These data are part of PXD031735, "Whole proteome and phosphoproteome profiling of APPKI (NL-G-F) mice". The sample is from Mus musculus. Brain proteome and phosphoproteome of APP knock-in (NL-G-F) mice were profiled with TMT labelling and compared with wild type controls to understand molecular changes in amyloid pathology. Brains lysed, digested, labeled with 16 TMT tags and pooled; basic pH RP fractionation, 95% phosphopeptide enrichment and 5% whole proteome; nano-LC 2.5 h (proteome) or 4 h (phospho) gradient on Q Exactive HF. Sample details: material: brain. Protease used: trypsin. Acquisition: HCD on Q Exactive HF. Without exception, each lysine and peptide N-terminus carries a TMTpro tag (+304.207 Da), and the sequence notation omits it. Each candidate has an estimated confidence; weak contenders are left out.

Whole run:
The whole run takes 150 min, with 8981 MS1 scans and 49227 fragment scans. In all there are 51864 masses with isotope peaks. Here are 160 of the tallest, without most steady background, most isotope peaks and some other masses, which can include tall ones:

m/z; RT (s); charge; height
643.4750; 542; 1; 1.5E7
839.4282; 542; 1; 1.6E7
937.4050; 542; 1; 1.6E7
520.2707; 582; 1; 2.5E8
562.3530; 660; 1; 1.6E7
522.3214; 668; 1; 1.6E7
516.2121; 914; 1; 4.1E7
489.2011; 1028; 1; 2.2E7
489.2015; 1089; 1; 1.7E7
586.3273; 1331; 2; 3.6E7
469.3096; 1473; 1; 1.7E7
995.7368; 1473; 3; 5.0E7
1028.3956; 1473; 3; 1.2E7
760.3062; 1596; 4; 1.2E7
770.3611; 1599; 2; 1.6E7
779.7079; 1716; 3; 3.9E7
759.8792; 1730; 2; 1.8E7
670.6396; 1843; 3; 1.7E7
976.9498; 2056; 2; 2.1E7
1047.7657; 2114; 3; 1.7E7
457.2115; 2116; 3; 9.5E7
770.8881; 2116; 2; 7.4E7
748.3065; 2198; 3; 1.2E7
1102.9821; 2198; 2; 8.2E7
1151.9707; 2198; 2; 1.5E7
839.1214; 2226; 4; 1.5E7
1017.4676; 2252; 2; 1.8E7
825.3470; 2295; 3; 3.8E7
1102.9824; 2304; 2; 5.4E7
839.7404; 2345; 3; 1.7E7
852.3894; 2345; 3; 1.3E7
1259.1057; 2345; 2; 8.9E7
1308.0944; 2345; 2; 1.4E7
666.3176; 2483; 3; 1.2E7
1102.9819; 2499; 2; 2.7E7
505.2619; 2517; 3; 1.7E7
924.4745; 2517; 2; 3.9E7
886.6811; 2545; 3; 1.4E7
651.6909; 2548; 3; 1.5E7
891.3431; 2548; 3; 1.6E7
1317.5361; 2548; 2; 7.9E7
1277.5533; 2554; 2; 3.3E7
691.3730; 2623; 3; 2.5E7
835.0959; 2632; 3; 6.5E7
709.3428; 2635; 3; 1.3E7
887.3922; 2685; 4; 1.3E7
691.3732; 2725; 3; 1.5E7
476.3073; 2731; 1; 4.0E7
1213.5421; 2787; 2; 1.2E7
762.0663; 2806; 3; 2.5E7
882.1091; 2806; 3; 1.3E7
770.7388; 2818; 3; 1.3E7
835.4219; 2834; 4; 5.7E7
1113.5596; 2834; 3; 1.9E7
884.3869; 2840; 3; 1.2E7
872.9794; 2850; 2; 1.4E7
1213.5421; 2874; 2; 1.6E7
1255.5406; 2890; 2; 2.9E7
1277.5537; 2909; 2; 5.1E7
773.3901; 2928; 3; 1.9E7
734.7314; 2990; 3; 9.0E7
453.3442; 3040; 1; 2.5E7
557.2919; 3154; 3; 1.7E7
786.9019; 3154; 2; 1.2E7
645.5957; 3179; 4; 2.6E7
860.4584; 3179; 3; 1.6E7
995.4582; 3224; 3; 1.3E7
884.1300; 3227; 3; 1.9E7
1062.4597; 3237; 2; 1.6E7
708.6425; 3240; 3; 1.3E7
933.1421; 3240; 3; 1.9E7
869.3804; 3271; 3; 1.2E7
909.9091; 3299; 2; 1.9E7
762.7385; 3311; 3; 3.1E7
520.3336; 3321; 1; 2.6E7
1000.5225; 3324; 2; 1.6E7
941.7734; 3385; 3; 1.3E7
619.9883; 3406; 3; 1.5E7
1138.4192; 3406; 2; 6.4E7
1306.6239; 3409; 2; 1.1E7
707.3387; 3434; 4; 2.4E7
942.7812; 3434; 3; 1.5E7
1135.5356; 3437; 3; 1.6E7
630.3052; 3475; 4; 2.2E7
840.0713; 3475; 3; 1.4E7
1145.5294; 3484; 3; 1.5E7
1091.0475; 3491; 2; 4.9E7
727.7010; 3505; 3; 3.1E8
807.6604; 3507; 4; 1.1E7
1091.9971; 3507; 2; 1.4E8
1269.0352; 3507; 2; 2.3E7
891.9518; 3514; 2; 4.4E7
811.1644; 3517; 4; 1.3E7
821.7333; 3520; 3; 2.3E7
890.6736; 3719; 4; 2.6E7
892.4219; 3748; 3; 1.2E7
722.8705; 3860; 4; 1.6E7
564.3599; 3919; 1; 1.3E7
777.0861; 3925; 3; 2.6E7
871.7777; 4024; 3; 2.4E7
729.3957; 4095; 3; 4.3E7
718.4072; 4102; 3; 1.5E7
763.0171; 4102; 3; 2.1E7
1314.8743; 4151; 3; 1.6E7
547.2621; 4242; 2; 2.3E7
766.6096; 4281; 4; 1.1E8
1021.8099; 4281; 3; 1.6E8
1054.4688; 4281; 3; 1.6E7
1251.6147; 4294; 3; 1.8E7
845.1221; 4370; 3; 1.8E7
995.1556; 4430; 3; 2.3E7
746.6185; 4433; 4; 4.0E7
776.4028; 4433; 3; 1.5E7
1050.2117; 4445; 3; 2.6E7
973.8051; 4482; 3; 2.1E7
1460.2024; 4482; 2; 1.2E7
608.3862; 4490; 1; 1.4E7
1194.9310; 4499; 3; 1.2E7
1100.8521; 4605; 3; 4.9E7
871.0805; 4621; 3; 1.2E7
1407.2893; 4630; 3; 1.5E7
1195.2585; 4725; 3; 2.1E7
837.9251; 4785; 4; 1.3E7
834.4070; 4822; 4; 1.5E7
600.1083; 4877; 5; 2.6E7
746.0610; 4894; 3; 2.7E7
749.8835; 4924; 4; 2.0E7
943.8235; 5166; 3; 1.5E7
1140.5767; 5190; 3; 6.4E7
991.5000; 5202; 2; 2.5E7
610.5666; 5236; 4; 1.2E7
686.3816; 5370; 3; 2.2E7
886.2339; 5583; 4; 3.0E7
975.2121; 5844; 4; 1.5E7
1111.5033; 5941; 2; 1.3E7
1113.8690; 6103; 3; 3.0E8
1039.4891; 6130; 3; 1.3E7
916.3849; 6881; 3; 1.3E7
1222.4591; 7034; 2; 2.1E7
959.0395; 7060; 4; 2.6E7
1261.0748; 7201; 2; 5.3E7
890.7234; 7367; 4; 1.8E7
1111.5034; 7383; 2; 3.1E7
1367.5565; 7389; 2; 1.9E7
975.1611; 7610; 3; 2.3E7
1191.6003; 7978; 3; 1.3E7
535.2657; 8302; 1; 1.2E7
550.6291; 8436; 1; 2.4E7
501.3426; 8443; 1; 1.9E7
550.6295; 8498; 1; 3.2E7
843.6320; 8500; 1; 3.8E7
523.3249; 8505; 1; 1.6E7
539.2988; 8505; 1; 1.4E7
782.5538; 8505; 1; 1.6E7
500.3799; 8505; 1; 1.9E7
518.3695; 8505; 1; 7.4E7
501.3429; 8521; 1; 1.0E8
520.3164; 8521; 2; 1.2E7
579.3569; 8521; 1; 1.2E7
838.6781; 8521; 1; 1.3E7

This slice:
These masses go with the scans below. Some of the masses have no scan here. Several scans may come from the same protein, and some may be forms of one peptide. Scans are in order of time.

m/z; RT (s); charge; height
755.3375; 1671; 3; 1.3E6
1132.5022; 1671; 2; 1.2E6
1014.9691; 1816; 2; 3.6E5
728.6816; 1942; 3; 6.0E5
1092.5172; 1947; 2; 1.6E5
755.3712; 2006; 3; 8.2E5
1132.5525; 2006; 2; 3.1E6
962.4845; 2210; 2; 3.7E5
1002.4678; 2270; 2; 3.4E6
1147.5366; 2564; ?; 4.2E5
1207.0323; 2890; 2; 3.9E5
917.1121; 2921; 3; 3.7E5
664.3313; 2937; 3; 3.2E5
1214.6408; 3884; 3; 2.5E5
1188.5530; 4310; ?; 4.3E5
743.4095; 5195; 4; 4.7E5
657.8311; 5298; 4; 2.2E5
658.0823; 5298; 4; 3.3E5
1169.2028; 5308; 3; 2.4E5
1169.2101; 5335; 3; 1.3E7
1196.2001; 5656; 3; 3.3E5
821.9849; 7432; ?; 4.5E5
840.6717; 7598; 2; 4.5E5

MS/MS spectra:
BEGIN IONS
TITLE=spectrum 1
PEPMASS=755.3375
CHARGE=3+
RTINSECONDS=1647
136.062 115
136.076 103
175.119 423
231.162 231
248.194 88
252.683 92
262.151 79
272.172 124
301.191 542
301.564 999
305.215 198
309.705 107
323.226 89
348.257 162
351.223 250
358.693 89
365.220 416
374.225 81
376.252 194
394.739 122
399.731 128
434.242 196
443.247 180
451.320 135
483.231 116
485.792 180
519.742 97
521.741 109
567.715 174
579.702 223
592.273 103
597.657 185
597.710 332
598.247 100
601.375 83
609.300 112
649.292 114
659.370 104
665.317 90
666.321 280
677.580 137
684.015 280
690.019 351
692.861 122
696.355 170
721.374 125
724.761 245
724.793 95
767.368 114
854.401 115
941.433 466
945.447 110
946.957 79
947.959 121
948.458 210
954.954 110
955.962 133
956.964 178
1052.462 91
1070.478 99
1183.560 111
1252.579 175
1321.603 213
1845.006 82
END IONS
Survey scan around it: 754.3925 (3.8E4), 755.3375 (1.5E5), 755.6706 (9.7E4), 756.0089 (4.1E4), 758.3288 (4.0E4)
ID: RAS(ph)QSS(ph)LESSTGPSYSR (prob. 85%); alternatively RAS(ph)QS(ph)SLESSTGPSYSR (prob. 10%)
The fragments leave the site open.
Protein: Regulating synaptic membrane exocytosis protein 2 (Rims2, Q9EQZ7)
Identified fragments for the first candidate:
- 301.191: b3-H3PO4(2+)
- 941.433: y9
- 175.119: y1
- 365.220: b4-H3PO4(2+)
- 666.321: y6
- 231.162: b1(2+)
- 305.215: whole tag
- 1252.579: y12-H3PO4
- 854.401: y8
- 649.292: y6-NH3
- 767.368: y7
- 609.300: y5
- 1183.560: y11
- 136.076: Y immonium
- 1070.478: y10
- 1052.462: y10-H2O
- 601.375: b3-H3PO4
- 262.151: y2

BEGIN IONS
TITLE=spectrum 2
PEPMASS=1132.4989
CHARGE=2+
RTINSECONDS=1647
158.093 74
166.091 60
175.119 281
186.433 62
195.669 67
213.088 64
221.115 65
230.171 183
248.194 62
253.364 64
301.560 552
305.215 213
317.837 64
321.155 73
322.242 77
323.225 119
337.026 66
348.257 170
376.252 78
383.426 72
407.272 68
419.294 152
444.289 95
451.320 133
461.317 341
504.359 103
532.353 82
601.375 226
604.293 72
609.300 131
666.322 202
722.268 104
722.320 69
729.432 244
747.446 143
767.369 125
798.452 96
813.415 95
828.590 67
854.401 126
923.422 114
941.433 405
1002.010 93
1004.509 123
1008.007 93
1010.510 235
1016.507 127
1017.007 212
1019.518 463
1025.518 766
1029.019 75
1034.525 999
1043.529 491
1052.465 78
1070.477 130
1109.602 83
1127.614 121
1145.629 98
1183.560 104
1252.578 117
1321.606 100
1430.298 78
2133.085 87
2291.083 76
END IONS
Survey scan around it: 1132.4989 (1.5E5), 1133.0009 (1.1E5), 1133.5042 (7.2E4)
Same neutral mass as scan 1, in a different charge state and at about the same time. A modification may sit on another residue here, which would move the fragments between the two sites. Recurring here: scan 1's y1, y5, y6, y7, y8, y9, y10 and y11.
ID: RASQS(ph)S(ph)LESSTGPSYSR (prob. 55%); alternatively RAS(ph)QSS(ph)LESSTGPSYSR (prob. 40%)
The fragments leave the site open.
Protein: Regulating synaptic membrane exocytosis protein 2 (Rims2, Q9EQZ7)
Identified fragments for the first candidate:
- 941.433: y9
- 461.317: b1
- 175.119: y1
- 729.432: b4-H2O
- 601.375: b3-H2O
- 305.215: whole tag
- 666.322: y6
- 747.446: b4
- 609.300: y5
- 1070.477: y10
- 854.401: y8
- 767.369: y7
- 1252.578: y12-H3PO4
- 923.422: y9-H2O
- 1183.560: y11
- 504.359: a2
- 532.353: b2
- 1052.465: y10-H2O
- 158.093: y1-NH3

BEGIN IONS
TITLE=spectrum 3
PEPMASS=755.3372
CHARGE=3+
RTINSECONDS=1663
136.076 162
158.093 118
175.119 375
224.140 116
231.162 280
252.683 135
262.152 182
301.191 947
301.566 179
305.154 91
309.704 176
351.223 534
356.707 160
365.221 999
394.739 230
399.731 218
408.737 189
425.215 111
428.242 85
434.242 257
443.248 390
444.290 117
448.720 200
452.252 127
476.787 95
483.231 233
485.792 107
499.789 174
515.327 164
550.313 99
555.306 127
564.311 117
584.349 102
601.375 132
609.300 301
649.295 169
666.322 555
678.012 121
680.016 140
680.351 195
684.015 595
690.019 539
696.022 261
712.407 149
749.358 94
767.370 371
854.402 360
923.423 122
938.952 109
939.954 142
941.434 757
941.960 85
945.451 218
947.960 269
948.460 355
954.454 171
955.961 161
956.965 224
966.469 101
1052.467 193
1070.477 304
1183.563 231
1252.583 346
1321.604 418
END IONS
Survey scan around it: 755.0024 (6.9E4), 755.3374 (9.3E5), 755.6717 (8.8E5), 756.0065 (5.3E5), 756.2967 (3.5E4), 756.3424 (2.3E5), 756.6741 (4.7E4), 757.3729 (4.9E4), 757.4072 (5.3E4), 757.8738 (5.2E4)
The same precursor as scan 1 and at about the same time. Shared peaks include that scan's y2, y5, y6, y7, y8, y9, y10 and y11.
ID: RAS(ph)QSS(ph)LESSTGPSYSR (prob. 80%); alternatively RAS(ph)QS(ph)SLESSTGPSYSR (prob. 15%)
The fragments leave the site open.
Protein: Regulating synaptic membrane exocytosis protein 2 (Rims2, Q9EQZ7)
Identified fragments for the first candidate:
- 365.221: b4-H3PO4(2+)
- 301.191: b3-H3PO4(2+)
- 941.434: y9
- 666.322: y6
- 175.119: y1
- 767.370: y7
- 854.402: y8
- 1252.583: y12-H3PO4
- 1070.477: y10
- 609.300: y5
- 231.162: b1(2+)
- 1183.563: y11
- 448.720: b5-H2O(2+)
- 1052.467: y10-H2O
- 408.737: b5-H3PO4(2+)
- 262.152: y2
- 649.295: y6-NH3
- 515.327: b2-NH3
- 136.076: Y immonium
- 601.375: b3-H3PO4
- 923.423: y9-H2O
- 158.093: y1-NH3
- 425.215: y3
- 749.358: y7-H2O
- 305.154: y5(2+)

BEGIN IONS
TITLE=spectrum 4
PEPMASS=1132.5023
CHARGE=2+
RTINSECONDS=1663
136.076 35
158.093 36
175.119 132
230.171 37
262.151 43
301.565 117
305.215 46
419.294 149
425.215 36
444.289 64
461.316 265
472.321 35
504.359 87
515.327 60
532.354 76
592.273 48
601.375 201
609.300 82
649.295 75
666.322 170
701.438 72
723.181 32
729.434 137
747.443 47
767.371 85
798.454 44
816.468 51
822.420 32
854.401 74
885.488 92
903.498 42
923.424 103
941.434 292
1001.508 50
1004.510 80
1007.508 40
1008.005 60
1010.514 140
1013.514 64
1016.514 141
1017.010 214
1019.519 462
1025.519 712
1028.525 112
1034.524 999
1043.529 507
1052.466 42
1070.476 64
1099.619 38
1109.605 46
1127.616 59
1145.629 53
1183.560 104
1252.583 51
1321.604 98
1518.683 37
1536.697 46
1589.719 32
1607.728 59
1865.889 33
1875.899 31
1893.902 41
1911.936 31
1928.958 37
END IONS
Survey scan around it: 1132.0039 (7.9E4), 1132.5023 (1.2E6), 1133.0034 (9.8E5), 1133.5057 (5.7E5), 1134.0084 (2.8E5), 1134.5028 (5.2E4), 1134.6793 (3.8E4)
The same neutral mass as scan 1, at another charge and at about the same time. A modification may sit on another residue here, which would move the fragments between the two sites. Recurring here: that scan's y2, y5, y6, y7, y8, y9, y10 and y11.
ID: RASQS(ph)S(ph)LESSTGPSYSR (prob. 50%); alternatively RAS(ph)QSS(ph)LESSTGPSYSR (prob. 35%); alternatively RASQS(ph)SLES(ph)STGPSYSR (prob. 5%)
The fragments leave the site open.
Protein: Regulating synaptic membrane exocytosis protein 2 (Rims2, Q9EQZ7)
Identified fragments for the first candidate:
- 941.434: y9
- 461.316: b1
- 601.375: b3-H2O
- 666.322: y6
- 729.434: b4-H2O
- 175.119: y1
- 1183.560: y11
- 923.424: y9-H2O
- 504.359: a2
- 767.371: y7
- 609.300: y5
- 532.354: b2
- 649.295: y6-NH3
- 854.401: y8
- 1070.476: y10
- 515.327: b2-NH3
- 1252.583: y12-H3PO4
- 816.468: b5-H3PO4
- 747.443: b4
- 305.215: whole tag
- 262.151: y2
- 1052.466: y10-H2O
- 158.093: y1-NH3
- 425.215: y3
- 136.076: Y immonium

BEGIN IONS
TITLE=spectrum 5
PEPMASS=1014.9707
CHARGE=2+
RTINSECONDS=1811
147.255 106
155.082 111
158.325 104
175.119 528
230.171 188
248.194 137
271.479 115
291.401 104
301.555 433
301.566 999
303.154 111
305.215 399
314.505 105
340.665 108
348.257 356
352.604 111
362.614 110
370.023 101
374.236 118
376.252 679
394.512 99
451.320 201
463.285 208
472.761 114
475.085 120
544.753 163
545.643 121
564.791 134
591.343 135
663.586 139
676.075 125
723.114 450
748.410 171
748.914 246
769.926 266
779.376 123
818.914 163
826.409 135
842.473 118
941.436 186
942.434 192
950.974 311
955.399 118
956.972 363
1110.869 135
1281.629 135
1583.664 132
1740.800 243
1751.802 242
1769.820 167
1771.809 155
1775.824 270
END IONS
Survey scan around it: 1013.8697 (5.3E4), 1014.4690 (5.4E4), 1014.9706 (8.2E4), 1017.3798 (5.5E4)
ID: ASQS(ph)SLESSTGPSYSR isolated at M+1 (prob. 45%); alternatively ASQSS(ph)LESSTGPSYSR isolated at M+1 (prob. 30%)
The fragments leave the site open.
Protein: Regulating synaptic membrane exocytosis protein 2 (Rims2, Q9EQZ7), if the peptide is right
Identified fragments for the first candidate:
- 376.252: b1
- 175.119: y1
- 305.215: whole tag
- 348.257: a1
- 463.285: b2
- 942.434: y9+i
- 941.436: y9
- 591.343: b3

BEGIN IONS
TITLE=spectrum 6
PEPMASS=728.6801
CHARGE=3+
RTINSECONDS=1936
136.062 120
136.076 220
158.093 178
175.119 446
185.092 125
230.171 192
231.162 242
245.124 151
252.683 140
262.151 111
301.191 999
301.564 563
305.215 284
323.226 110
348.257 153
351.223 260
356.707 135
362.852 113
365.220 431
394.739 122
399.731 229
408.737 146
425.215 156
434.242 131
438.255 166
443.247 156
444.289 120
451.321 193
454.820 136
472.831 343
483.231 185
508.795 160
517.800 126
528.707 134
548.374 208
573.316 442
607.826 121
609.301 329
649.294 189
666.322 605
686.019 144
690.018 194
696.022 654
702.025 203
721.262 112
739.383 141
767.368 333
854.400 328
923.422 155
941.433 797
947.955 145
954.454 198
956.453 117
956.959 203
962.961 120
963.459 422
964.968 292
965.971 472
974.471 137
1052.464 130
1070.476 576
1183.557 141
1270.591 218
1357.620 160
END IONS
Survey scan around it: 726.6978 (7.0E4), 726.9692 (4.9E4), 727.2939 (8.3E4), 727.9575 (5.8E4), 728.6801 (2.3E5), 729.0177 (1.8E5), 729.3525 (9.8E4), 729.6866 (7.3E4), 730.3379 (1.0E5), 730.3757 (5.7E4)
Against scan 1, this peptide measures about 79.97 Da lighter. Recurring here: that scan's y2, y5, y6, y7, y8, y9, y10 and y11.
ID: RAS(ph)QSSLESSTGPSYSR (prob. 99%)
Protein: Regulating synaptic membrane exocytosis protein 2 (Rims2, Q9EQZ7)
Identified fragments:
- 301.191: b3-H3PO4(2+)
- 941.433: y9
- 696.022: precursor-H3PO4(3+)
- 666.322: y6
- 1070.476: y10
- 175.119: y1
- 573.316: b8-H3PO4(2+)
- 365.220: b4-H3PO4(2+)
- 767.368: y7
- 609.301: y5
- 854.400: y8
- 305.215: whole tag
- 231.162: b1(2+)
- 136.076: Y immonium
- 1270.591: y12
- 649.294: y6-NH3
- 158.093: y1-NH3
- 508.795: b7-H3PO4(2+)
- 1357.620: y13
- 425.215: y3
- 923.422: y9-H2O
- 245.124: y2-NH3
- 408.737: b5-H3PO4(2+)
- 1183.557: y11
- 739.383: b12-H3PO4(2+)
- 1052.464: y10-H2O
- 185.092: int(PS)
- 262.151: y2

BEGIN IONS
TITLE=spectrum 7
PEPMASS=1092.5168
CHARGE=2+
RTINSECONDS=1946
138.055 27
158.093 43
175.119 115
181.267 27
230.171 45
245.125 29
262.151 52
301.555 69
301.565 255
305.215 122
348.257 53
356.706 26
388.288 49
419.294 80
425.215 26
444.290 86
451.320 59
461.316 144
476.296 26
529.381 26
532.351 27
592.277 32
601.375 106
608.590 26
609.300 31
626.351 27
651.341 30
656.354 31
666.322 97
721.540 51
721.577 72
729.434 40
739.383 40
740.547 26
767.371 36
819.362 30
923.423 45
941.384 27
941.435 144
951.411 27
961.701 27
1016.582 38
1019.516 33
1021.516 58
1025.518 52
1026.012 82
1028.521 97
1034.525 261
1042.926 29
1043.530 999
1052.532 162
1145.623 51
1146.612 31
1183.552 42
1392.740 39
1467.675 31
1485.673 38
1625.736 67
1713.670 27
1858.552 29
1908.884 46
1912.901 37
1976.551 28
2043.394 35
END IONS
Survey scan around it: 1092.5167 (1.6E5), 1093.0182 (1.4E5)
The same neutral mass as scan 6, in a different charge state and at about the same time. Shared peaks include that scan's y1, y2, y3, y5, y6, y7, y9 and y11.
ID: RAS(ph)QSSLESSTGPSYSR (prob. 85%); alternatively RASQSS(ph)LESSTGPSYSR (prob. 10%)
The fragments leave the site open.
Protein: Regulating synaptic membrane exocytosis protein 2 (Rims2, Q9EQZ7)
Identified fragments for the first candidate:
- 1043.530: precursor-H3PO4(2+)
- 461.316: b1
- 941.435: y9
- 305.215: whole tag
- 175.119: y1
- 601.375: b3-H3PO4
- 666.322: y6
- 1625.736: y16-H3PO4
- 262.151: y2
- 1145.623: b8-H3PO4
- 923.423: y9-H2O
- 158.093: y1-NH3
- 1183.552: y11
- 739.383: b12-H3PO4(2+)
- 729.434: b4-H3PO4
- 1485.673: y14
- 1016.582: b7-H3PO4
- 767.371: y7
- 609.300: y5
- 1467.675: y14-H2O
- 245.125: y2-NH3
- 532.351: b2
- 425.215: y3

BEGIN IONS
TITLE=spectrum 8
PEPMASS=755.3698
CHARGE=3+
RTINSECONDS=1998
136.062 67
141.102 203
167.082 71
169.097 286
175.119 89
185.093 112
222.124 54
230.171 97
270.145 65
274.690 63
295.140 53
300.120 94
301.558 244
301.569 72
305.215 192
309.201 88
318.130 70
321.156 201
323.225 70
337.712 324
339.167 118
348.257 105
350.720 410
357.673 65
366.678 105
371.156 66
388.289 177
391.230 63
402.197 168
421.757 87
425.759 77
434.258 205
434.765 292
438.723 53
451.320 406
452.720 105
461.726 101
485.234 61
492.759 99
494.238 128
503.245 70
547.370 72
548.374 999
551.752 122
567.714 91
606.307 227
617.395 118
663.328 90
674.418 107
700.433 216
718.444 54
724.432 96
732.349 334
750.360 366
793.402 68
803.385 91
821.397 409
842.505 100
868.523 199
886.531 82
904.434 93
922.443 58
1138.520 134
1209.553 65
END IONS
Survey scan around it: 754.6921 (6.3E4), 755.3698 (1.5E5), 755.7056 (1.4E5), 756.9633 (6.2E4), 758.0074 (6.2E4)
ID: EGDGSATTDAAPATS(ph)PK (prob. 98%)
Protein: Neuromodulin (Gap43, P06837)
Identified fragments:
- 548.374: y2
- 821.397: b6
- 451.320: y1
- 750.360: b5
- 732.349: b5-H2O
- 169.097: int(AP)
- 606.307: b3
- 434.258: b1
- 141.102: int(AP-CO)
- 305.215: whole tag
- 1138.520: b9
- 617.395: y3-H3PO4
- 492.759: y6(2+)
- 300.120: int(TTD-H2O)
- 904.434: b7-H2O
- 803.385: b6-H2O
- 663.328: b4
- 309.201: y3-H3PO4(2+)
- 886.531: y6-H3PO4
- 318.130: int(TTD)
- 793.402: a6
- 1209.553: b10
- 270.145: int(PAT)
- 274.690: y2(2+)
- 922.443: b7
- 718.444: y4-H3PO4

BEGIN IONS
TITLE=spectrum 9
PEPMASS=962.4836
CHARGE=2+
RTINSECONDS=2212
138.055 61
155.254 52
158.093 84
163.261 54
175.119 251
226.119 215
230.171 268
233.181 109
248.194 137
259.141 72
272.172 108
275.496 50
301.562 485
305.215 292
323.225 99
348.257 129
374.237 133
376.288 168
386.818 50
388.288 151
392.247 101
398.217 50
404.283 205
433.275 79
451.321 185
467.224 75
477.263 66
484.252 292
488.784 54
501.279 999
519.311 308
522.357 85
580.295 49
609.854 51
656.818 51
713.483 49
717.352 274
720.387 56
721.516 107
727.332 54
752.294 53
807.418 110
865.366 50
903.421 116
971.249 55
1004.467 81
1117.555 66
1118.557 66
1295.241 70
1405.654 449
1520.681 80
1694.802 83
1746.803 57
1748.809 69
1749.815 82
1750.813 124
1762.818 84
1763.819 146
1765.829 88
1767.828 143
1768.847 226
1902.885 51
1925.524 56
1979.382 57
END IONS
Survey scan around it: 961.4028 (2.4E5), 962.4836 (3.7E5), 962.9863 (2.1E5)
ID: VDNSSLTGESEPQTR (prob. 99%)
Protein: Sodium/potassium-transporting ATPase subunit alpha-1 (Atp1a1, Q8VDN2) (or a close relative)
Identified fragments:
- 501.279: y4
- 1405.654: y13
- 519.311: b2
- 305.215: whole tag
- 484.252: y4-NH3
- 717.352: y6
- 175.119: y1
- 226.119: int(PQ)
- 404.283: b1
- 376.288: a1
- 903.421: y8
- 807.418: b5
- 158.093: y1-NH3
- 1004.467: y9
- 1520.681: y14
- 259.141: y2-NH3
- 1118.557: y10+i
- 1117.555: y10
- 720.387: b4

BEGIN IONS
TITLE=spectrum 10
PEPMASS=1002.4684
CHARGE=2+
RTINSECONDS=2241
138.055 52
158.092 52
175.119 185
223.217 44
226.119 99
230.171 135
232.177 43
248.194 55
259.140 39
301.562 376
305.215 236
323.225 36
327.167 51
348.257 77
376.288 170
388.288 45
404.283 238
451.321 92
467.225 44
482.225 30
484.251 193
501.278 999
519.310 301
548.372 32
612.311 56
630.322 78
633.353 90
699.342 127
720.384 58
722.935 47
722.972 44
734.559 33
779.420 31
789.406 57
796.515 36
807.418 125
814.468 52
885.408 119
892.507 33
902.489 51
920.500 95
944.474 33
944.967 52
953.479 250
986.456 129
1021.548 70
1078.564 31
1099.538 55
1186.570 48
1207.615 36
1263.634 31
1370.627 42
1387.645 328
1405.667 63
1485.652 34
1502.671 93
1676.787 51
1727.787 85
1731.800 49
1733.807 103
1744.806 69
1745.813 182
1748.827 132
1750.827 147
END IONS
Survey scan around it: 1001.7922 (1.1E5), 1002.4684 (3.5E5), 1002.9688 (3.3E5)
Against scan 9, the neutral mass is about 79.97 Da heavier. Recurring here: that scan's b1, b2, b4, b5, y1 and y4.
ID: VDNSSLTGES(ph)EPQTR (prob. 99%)
Protein: Sodium/potassium-transporting ATPase subunit alpha-1 (Atp1a1, Q8VDN2) (or a close relative)
Identified fragments:
- 501.278: y4
- 1387.645: y13-H3PO4
- 519.310: b2
- 953.479: precursor-H3PO4(2+)
- 404.283: b1
- 305.215: whole tag
- 484.251: y4-NH3
- 175.119: y1
- 376.288: a1
- 986.456: y9-H3PO4
- 699.342: y6-H3PO4
- 807.418: b5
- 885.408: y8-H3PO4
- 226.119: int(PQ)
- 920.500: b6
- 1502.671: y14-H3PO4
- 633.353: b3
- 630.322: y5
- 1021.548: b7
- 1405.667: b11-H3PO4
- 720.384: b4
- 789.406: b5-H2O
- 612.311: y5-H2O
- 1099.538: y10-H3PO4
- 158.092: y1-NH3
- 327.167: int(PQT)
- 902.489: b6-H2O
- 1186.570: y11-H3PO4
- 259.140: y2-NH3
- 1207.615: b9
- 1485.652: b11-H2O
- 892.507: a6
- 1078.564: b8
- 779.420: a5

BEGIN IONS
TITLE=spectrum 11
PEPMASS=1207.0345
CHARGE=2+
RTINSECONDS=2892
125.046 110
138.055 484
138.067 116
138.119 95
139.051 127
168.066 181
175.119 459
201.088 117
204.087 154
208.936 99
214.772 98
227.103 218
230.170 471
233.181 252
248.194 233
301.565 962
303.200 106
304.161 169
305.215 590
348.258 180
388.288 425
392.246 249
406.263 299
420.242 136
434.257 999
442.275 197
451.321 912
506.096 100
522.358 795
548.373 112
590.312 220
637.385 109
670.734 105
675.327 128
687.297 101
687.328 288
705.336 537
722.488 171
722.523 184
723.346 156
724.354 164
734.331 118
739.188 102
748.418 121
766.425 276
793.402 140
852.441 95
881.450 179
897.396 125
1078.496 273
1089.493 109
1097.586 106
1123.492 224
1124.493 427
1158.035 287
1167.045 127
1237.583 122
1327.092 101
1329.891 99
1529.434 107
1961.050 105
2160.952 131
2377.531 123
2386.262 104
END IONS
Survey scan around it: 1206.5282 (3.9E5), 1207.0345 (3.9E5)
ID: SSGQES(ph)ESIPEYTAEEER isolated at M+1 (prob. 55%); alternatively SSGQESES(ph)IPEYTAEEER isolated at M+1 (prob. 30%)
The fragments leave the site open.
Protein: Protein prune homolog 2 (Prune2, Q52KR3)
Identified fragments for the first candidate:
- 305.215: whole tag
- 175.119: y1
- 1124.493: y9+i
- 1078.496: b8-H3PO4
- 392.246: b1
- 1123.492: y9
- 304.161: y2
- 793.402: b5
- 897.396: y7
- 734.331: y6

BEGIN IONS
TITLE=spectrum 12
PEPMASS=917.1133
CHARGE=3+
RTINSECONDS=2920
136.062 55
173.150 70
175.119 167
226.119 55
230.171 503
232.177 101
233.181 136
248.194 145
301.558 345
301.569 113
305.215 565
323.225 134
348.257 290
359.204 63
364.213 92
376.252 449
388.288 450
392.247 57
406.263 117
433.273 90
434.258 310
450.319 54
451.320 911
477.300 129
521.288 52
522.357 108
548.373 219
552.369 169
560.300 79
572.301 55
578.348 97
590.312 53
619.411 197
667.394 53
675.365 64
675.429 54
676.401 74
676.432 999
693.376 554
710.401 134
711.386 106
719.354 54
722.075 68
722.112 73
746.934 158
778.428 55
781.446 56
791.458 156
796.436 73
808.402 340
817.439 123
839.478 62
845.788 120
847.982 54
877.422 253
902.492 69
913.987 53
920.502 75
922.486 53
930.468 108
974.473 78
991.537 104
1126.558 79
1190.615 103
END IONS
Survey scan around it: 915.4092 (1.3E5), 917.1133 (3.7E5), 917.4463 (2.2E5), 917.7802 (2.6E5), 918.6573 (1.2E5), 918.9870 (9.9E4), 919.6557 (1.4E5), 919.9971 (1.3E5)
ID: ATTDN(deam)S(ph)PS(ph)SKAEDGPAK (prob. 90%)
Protein: Neuromodulin (Gap43, P06837)
Identified fragments:
- 676.432: y4
- 451.320: y1
- 305.215: whole tag
- 693.376: b4
- 376.252: b1
- 808.402: b5
- 348.257: a1
- 877.422: b6-H3PO4
- 619.411: y3
- 746.934: y9-H2O(2+)
- 791.458: y5
- 477.300: b2
- 522.357: y2
- 991.537: y7
- 578.348: b3
- 974.473: b7-H3PO4
- 920.502: y6
- 902.492: y6-H2O
- 675.365: b4-H2O
- 226.119: int(GPA)
- 922.486: y12-H3PO4(2+)

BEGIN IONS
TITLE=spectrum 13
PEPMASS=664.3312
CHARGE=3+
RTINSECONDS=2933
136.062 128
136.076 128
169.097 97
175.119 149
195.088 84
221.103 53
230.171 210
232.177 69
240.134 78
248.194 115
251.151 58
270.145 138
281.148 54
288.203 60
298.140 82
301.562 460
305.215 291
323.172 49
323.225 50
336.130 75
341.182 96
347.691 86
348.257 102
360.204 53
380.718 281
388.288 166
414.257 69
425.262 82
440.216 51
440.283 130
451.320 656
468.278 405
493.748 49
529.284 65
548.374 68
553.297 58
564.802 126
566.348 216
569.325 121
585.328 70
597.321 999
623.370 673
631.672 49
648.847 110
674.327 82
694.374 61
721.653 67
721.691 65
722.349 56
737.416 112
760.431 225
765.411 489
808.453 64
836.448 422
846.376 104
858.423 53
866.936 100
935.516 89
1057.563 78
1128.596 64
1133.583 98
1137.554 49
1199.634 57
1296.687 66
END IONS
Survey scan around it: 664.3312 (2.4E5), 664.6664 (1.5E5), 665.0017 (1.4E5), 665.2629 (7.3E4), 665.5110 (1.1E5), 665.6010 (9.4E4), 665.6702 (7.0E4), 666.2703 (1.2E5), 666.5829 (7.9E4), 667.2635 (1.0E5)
ID: YEPAAVS(ph)EHGDK (prob. 99%)
Protein: Sodium/potassium-transporting ATPase subunit alpha-1 (Atp1a1, Q8VDN2)
Identified fragments:
- 597.321: b2
- 623.370: y3
- 451.320: y1
- 765.411: b4
- 836.448: b5
- 468.278: b1
- 305.215: whole tag
- 380.718: y4(2+)
- 760.431: y4
- 566.348: y2
- 440.283: a1
- 136.076: Y immonium
- 564.802: y8-H3PO4(2+)
- 569.325: a2
- 737.416: a4
- 648.847: y10-H3PO4(2+)
- 1133.583: b8-H3PO4
- 169.097: int(PA)
- 935.516: b6
- 195.088: int(HG)
- 298.140: int(EPA)
- 1057.563: y7-H3PO4
- 240.134: int(PAA)
- 1296.687: y10-H3PO4
- 529.284: y7-H3PO4(2+)
- 808.453: a5
- 1128.596: y8-H3PO4
- 694.374: b3
- 1199.634: y9-H3PO4
- 631.672: precursor-H3PO4(3+)

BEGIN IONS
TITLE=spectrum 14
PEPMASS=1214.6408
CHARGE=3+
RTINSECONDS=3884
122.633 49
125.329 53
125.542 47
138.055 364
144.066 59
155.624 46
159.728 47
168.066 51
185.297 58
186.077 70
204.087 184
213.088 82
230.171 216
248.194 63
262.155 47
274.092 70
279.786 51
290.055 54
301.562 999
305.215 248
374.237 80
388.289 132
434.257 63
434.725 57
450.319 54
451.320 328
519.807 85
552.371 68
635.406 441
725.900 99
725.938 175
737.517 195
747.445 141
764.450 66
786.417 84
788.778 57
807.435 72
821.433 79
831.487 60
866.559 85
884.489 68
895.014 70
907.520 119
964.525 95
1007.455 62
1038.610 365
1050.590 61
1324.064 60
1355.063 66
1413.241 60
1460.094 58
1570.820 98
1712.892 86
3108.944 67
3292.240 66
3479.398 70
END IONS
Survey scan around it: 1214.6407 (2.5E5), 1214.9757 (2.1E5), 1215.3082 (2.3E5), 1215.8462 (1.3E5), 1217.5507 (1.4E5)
ID: KEGDGSATTDAAPATS(ph)PKAEEPSK (prob. 80%); alternatively KEGDGSATTDAAPAT(ph)SPKAEEPSK (prob. 10%)
The fragments leave the site open.
Protein: Neuromodulin (Gap43, P06837)
Identified fragments for the first candidate:
- 635.406: y3
- 1038.610: b4
- 451.320: y1
- 305.215: whole tag
- 737.517: b1
- 747.445: y8(2+)
- 1570.820: b10
- 964.525: y6
- 1712.892: b12
- 519.807: b4(2+)
- 866.559: b2
- 821.433: b11(2+)
- 764.450: y4

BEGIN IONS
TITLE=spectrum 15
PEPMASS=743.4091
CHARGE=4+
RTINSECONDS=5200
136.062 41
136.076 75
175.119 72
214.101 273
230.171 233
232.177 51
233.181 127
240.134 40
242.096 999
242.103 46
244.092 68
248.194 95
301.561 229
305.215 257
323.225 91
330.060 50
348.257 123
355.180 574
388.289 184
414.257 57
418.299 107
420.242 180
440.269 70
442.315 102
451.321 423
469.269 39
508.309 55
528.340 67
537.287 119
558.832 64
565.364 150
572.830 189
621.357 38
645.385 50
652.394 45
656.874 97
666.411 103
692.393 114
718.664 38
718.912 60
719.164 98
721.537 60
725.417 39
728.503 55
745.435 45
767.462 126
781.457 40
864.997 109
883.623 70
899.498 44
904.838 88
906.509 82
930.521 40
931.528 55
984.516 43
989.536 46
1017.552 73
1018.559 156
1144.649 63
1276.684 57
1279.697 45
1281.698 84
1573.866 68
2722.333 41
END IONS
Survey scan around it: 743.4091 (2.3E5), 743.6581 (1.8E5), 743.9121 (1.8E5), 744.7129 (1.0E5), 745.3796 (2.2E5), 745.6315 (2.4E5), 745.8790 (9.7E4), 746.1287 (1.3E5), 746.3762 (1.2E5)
ID: DKYEPAAVS(ph)EHGDKK (prob. 99%)
Protein: Sodium/potassium-transporting ATPase subunit alpha-1 (Atp1a1, Q8VDN2)
Identified fragments:
- 451.321: y1
- 305.215: whole tag
- 572.830: b4(2+)
- 420.242: b1
- 692.393: b7(2+)
- 864.997: y11-H3PO4(2+)
- 442.315: y2(2+)
- 719.164: precursor-H3PO4(4+)+i
- 656.874: b6(2+)
- 136.076: Y immonium
- 883.623: y2
- 528.340: y4(2+)
- 1144.649: b4
- 718.912: precursor-H3PO4(4+)
- 508.309: b3(2+)
- 745.435: y8-H3PO4(2+)
- 240.134: int(PAA)
- 725.417: int(KYE)
- 621.357: b5(2+)

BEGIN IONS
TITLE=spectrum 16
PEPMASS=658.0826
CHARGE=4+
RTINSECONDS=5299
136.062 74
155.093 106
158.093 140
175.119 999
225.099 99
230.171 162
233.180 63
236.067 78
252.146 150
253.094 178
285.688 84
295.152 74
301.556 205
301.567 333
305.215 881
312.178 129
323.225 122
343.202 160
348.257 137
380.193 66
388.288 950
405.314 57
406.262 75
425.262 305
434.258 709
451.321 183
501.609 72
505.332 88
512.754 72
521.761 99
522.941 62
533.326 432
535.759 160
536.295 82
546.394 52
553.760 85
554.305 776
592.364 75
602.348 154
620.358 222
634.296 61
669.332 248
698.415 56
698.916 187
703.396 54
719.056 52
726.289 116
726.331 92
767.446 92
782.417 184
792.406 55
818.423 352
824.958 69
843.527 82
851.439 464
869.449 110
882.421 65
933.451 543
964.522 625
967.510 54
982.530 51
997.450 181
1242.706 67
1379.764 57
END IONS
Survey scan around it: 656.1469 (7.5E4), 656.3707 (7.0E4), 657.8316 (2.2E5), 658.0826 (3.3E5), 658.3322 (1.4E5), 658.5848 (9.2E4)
ID: EVSM(ox)DDHKLS(ph)LDELHR isolated at M+1 (prob. 99%)
Protein: Sodium/potassium-transporting ATPase subunit alpha-1 (Atp1a1, Q8VDN2)
Identified fragments:
- 175.119: y1
- 305.215: whole tag
- 554.305: y4
- 434.258: b1
- 964.522: y8-H3PO4
- 933.451: b6-CH4SO
- 851.439: y7-H3PO4
- 533.326: b2
- 818.423: b5-CH4SO
- 425.262: y3
- 669.332: y5
- 620.358: b3
- 698.916: y9-H3PO4(2+)
- 782.417: y6
- 997.450: b6
- 253.094: int(DH)
- 602.348: b3-H2O
- 158.093: y1-NH3
- 312.178: y2
- 225.099: int(DH-CO)
- 767.446: y10-H3PO4(2+)
- 505.332: a2
- 536.295: y4-H2O
- 592.364: a3
- 406.262: a1
- 295.152: y2-NH3
- 824.958: y11-H3PO4(2+)
- 380.193: int(ELH)
- 882.421: b5
- 522.941: b8(3+)
- 703.396: b4-CH4SO
- 546.394: int(KL)

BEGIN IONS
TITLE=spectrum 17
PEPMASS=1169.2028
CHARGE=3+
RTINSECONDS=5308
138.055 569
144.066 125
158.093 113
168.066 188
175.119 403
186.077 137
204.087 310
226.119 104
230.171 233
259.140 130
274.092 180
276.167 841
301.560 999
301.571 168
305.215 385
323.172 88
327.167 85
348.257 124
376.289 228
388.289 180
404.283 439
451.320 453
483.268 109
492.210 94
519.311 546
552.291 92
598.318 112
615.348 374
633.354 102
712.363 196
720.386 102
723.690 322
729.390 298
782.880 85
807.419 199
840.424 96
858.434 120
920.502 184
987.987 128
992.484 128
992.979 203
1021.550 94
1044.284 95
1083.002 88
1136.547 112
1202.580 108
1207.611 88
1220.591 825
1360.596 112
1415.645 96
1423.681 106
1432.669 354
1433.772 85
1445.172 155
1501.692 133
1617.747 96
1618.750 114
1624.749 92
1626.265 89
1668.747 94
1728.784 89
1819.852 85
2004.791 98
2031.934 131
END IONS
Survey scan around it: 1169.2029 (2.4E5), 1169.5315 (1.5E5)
ID: VDNSSLTGESEPQTRS(ph)PDFTNENPLETR isolated at M+1 (prob. 70%); alternatively VDNSSLTGESEPQ(deam)TRS(ph)PDFTNENPLETR (prob. 20%)
Deamidation and a 13C precursor both add about 1 Da.
Protein: Sodium/potassium-transporting ATPase subunit alpha-1 (Atp1a1, Q8VDN2)
Identified fragments for the first candidate:
- 276.167: y2
- 1220.591: y10
- 519.311: b2
- 404.283: b1
- 175.119: y1
- 305.215: whole tag
- 615.348: y5
- 1432.669: y12
- 729.390: y6
- 376.289: a1
- 992.979: y17-H3PO4(2+)+i
- 807.419: b5
- 712.363: y6-NH3
- 920.502: b6
- 1445.172: b24-H3PO4(2+)
- 1501.692: y13-H3PO4
- 259.140: y2-NH3
- 992.484: y17-H3PO4(2+)
- 987.987: b16-H3PO4(2+)
- 858.434: y7
- 158.093: y1-NH3
- 598.318: y5-NH3
- 483.268: int(PQTR)
- 1202.580: y10-H2O
- 1423.681: b11
- 226.119: int(PQ)
- 633.354: b3
- 720.386: b4
- 1415.645: y12-NH3
- 840.424: y7-H2O
- 1021.550: b7
- 492.210: int(FTNE)
- 1207.611: b9
- 327.167: int(PQT)

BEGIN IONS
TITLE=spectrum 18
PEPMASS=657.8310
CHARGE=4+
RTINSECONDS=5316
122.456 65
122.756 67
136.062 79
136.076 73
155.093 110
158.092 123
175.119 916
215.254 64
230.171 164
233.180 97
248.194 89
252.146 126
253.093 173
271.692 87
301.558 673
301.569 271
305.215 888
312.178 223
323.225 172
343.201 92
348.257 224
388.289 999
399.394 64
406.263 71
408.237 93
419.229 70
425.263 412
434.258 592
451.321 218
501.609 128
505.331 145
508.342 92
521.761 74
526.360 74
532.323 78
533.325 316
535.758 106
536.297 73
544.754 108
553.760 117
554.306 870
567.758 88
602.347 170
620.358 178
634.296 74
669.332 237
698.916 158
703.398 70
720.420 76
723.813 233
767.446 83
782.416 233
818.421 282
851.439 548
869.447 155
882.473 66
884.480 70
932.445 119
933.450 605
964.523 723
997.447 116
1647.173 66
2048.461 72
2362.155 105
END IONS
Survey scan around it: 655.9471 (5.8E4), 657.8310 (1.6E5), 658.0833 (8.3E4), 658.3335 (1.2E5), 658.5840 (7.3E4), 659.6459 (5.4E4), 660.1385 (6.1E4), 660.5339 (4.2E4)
ID: EVSM(ox)DDHKLS(ph)LDELHR (prob. 99%)
Protein: Sodium/potassium-transporting ATPase subunit alpha-1 (Atp1a1, Q8VDN2)
Identified fragments:
- 175.119: y1
- 305.215: whole tag
- 554.306: y4
- 964.523: y8-H3PO4
- 933.450: b6-CH4SO
- 434.258: b1
- 851.439: y7-H3PO4
- 425.263: y3
- 533.325: b2
- 818.421: b5-CH4SO
- 669.332: y5
- 782.416: y6
- 312.178: y2
- 620.358: b3
- 253.093: int(DH)
- 602.347: b3-H2O
- 698.916: y9-H3PO4(2+)
- 505.331: a2
- 158.092: y1-NH3
- 997.447: b6
- 408.237: y3-NH3
- 567.758: b7(2+)
- 767.446: y10-H3PO4(2+)
- 536.297: y4-H2O
- 406.263: a1
- 703.398: b4-CH4SO
- 882.473: y12-H3PO4(2+)

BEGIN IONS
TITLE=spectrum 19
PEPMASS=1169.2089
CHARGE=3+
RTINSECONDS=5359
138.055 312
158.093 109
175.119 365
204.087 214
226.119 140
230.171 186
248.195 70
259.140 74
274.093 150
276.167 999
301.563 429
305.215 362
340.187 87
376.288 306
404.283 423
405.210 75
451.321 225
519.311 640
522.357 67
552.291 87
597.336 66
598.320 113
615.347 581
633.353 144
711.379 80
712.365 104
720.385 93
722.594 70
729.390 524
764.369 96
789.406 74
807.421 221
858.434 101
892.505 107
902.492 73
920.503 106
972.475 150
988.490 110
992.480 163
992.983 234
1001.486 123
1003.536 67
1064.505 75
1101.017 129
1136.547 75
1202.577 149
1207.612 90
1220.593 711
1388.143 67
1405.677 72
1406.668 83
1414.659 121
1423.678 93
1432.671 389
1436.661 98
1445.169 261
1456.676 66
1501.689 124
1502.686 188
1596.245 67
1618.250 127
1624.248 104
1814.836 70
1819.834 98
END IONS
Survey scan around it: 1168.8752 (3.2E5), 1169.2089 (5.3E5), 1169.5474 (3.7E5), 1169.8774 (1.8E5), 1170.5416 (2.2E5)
ID: VDNSSLTGESEPQTRS(ph)PDFTNENPLETR isolated at M+1 (prob. 95%)
Protein: Sodium/potassium-transporting ATPase subunit alpha-1 (Atp1a1, Q8VDN2)
Identified fragments:
- 276.167: y2
- 1220.593: y10
- 519.311: b2
- 615.347: y5
- 729.390: y6
- 404.283: b1
- 1432.671: y12
- 175.119: y1
- 305.215: whole tag
- 376.288: a1
- 1445.169: b24-H3PO4(2+)
- 992.983: y17-H3PO4(2+)+i
- 807.421: b5
- 1502.686: y13-H3PO4+i
- 992.480: y17-H3PO4(2+)
- 972.475: y8
- 1202.577: y10-H2O
- 633.353: b3
- 226.119: int(PQ)
- 1501.689: y13-H3PO4
- 1414.659: y12-H2O
- 598.320: y5-NH3
- 158.093: y1-NH3
- 892.505: a6
- 920.503: b6
- 712.365: y6-NH3
- 858.434: y7
- 720.385: b4
- 1423.678: b11
- 1207.612: b9
- 340.187: int(PLE)
- 1406.668: b11-NH3
- 711.379: y6-H2O
- 405.210: y3
- 259.140: y2-NH3
- 789.406: b5-H2O
- 902.492: b6-H2O
- 1405.677: b11-H2O
- 1003.536: b7-H2O
- 597.336: y5-H2O

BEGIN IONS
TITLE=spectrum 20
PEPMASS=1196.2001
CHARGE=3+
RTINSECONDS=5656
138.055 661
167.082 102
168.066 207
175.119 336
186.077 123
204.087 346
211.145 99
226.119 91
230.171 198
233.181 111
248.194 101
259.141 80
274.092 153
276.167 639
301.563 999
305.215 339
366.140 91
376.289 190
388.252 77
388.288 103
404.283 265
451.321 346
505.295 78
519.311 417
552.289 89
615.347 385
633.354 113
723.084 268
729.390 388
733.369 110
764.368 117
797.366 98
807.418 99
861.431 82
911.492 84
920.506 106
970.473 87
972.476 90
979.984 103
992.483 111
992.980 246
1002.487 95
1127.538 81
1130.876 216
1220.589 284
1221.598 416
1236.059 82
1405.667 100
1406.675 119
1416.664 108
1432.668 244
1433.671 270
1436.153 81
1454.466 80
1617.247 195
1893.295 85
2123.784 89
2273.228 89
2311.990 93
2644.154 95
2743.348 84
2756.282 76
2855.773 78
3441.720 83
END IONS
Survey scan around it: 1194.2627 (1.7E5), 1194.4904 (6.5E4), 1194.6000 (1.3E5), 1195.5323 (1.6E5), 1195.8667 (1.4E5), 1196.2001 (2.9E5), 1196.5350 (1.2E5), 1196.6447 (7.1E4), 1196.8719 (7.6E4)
ID: VDNSSLT(ph)GESEPQTRS(ph)PDFTNENPLETR isolated at M+2 (prob. 50%); alternatively VDNSSLTGES(ph)EPQTRS(ph)PDFTNENPLETR isolated at M+2 (prob. 25%); alternatively VDNSSLT(ph)GESEPQT(ph)RSPDFTNENPLETR isolated at M+2 (prob. 5%)
The fragments leave the site open.
Protein: Sodium/potassium-transporting ATPase subunit alpha-1 (Atp1a1, Q8VDN2)
Identified fragments for the first candidate:
- 276.167: y2
- 519.311: b2
- 1221.598: y10+i
- 729.390: y6
- 615.347: y5
- 305.215: whole tag
- 175.119: y1
- 1220.589: y10
- 1433.671: y12+i
- 404.283: b1
- 992.980: y17-H3PO4(2+)+i
- 1432.668: y12
- 376.289: a1
- 1406.675: b11-H3PO4+i
- 633.354: b3
- 992.483: y17-H3PO4(2+)
- 920.506: b6
- 1405.667: b11-H3PO4
- 807.418: b5
- 972.476: y8
- 259.141: y2-NH3

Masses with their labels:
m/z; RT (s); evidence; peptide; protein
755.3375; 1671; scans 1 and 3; RAS(ph)QSS(ph)LESSTGPSYSR (site uncertain); Rims2
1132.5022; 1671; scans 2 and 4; RASQS(ph)S(ph)LESSTGPSYSR (site uncertain); Rims2
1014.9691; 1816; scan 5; ASQS(ph)SLESSTGPSYSR isolated at M+1 (only a guess); Rims2, if the peptide is right
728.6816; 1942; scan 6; RAS(ph)QSSLESSTGPSYSR; Rims2
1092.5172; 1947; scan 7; RAS(ph)QSSLESSTGPSYSR (site uncertain); Rims2
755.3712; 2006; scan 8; EGDGSATTDAAPATS(ph)PK; Gap43
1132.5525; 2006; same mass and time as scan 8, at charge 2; EGDGSATTDAAPATS(ph)PK; Gap43
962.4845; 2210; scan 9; VDNSSLTGESEPQTR; Atp1a1 (or a close relative)
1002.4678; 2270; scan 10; VDNSSLTGES(ph)EPQTR; Atp1a1 (or a close relative)
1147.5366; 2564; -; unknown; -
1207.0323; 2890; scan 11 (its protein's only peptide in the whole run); SSGQES(ph)ESIPEYTAEEER isolated at M+1 (site uncertain); Prune2 (rests on one peptide)
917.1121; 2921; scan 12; ATTDN(deam)S(ph)PS(ph)SKAEDGPAK; Gap43
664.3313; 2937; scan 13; YEPAAVS(ph)EHGDK; Atp1a1
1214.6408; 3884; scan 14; KEGDGSATTDAAPATS(ph)PKAEEPSK (site uncertain); Gap43
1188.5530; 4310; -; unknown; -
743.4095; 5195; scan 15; DKYEPAAVS(ph)EHGDKK; Atp1a1
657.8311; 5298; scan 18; EVSM(ox)DDHKLS(ph)LDELHR; Atp1a1
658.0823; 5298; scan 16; EVSM(ox)DDHKLS(ph)LDELHR isolated at M+1; Atp1a1
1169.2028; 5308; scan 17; VDNSSLTGESEPQTRS(ph)PDFTNENPLETR isolated at M+1 (uncertain); Atp1a1
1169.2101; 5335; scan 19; VDNSSLTGESEPQTRS(ph)PDFTNENPLETR isolated at M+1; Atp1a1
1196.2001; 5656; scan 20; VDNSSLT(ph)GESEPQTRS(ph)PDFTNENPLETR isolated at M+2 (site uncertain); Atp1a1
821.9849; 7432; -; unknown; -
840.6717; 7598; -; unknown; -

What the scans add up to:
- Scans 8, 12 and 14: 3 peptides of Neuromodulin (Gap43, P06837). These scans cover residues 81-104 and 137-153 of its 227 residues.
- Scans 9, 10, 13, 15, 16, 17, 18, 19 and 20: 5 peptides of Sodium/potassium-transporting ATPase subunit alpha-1 (Atp1a1, Q8VDN2). These scans cover residues 8-22, 38-53 and 213-240 of its 1023 residues. 1 of the peptides could also come from a close relative.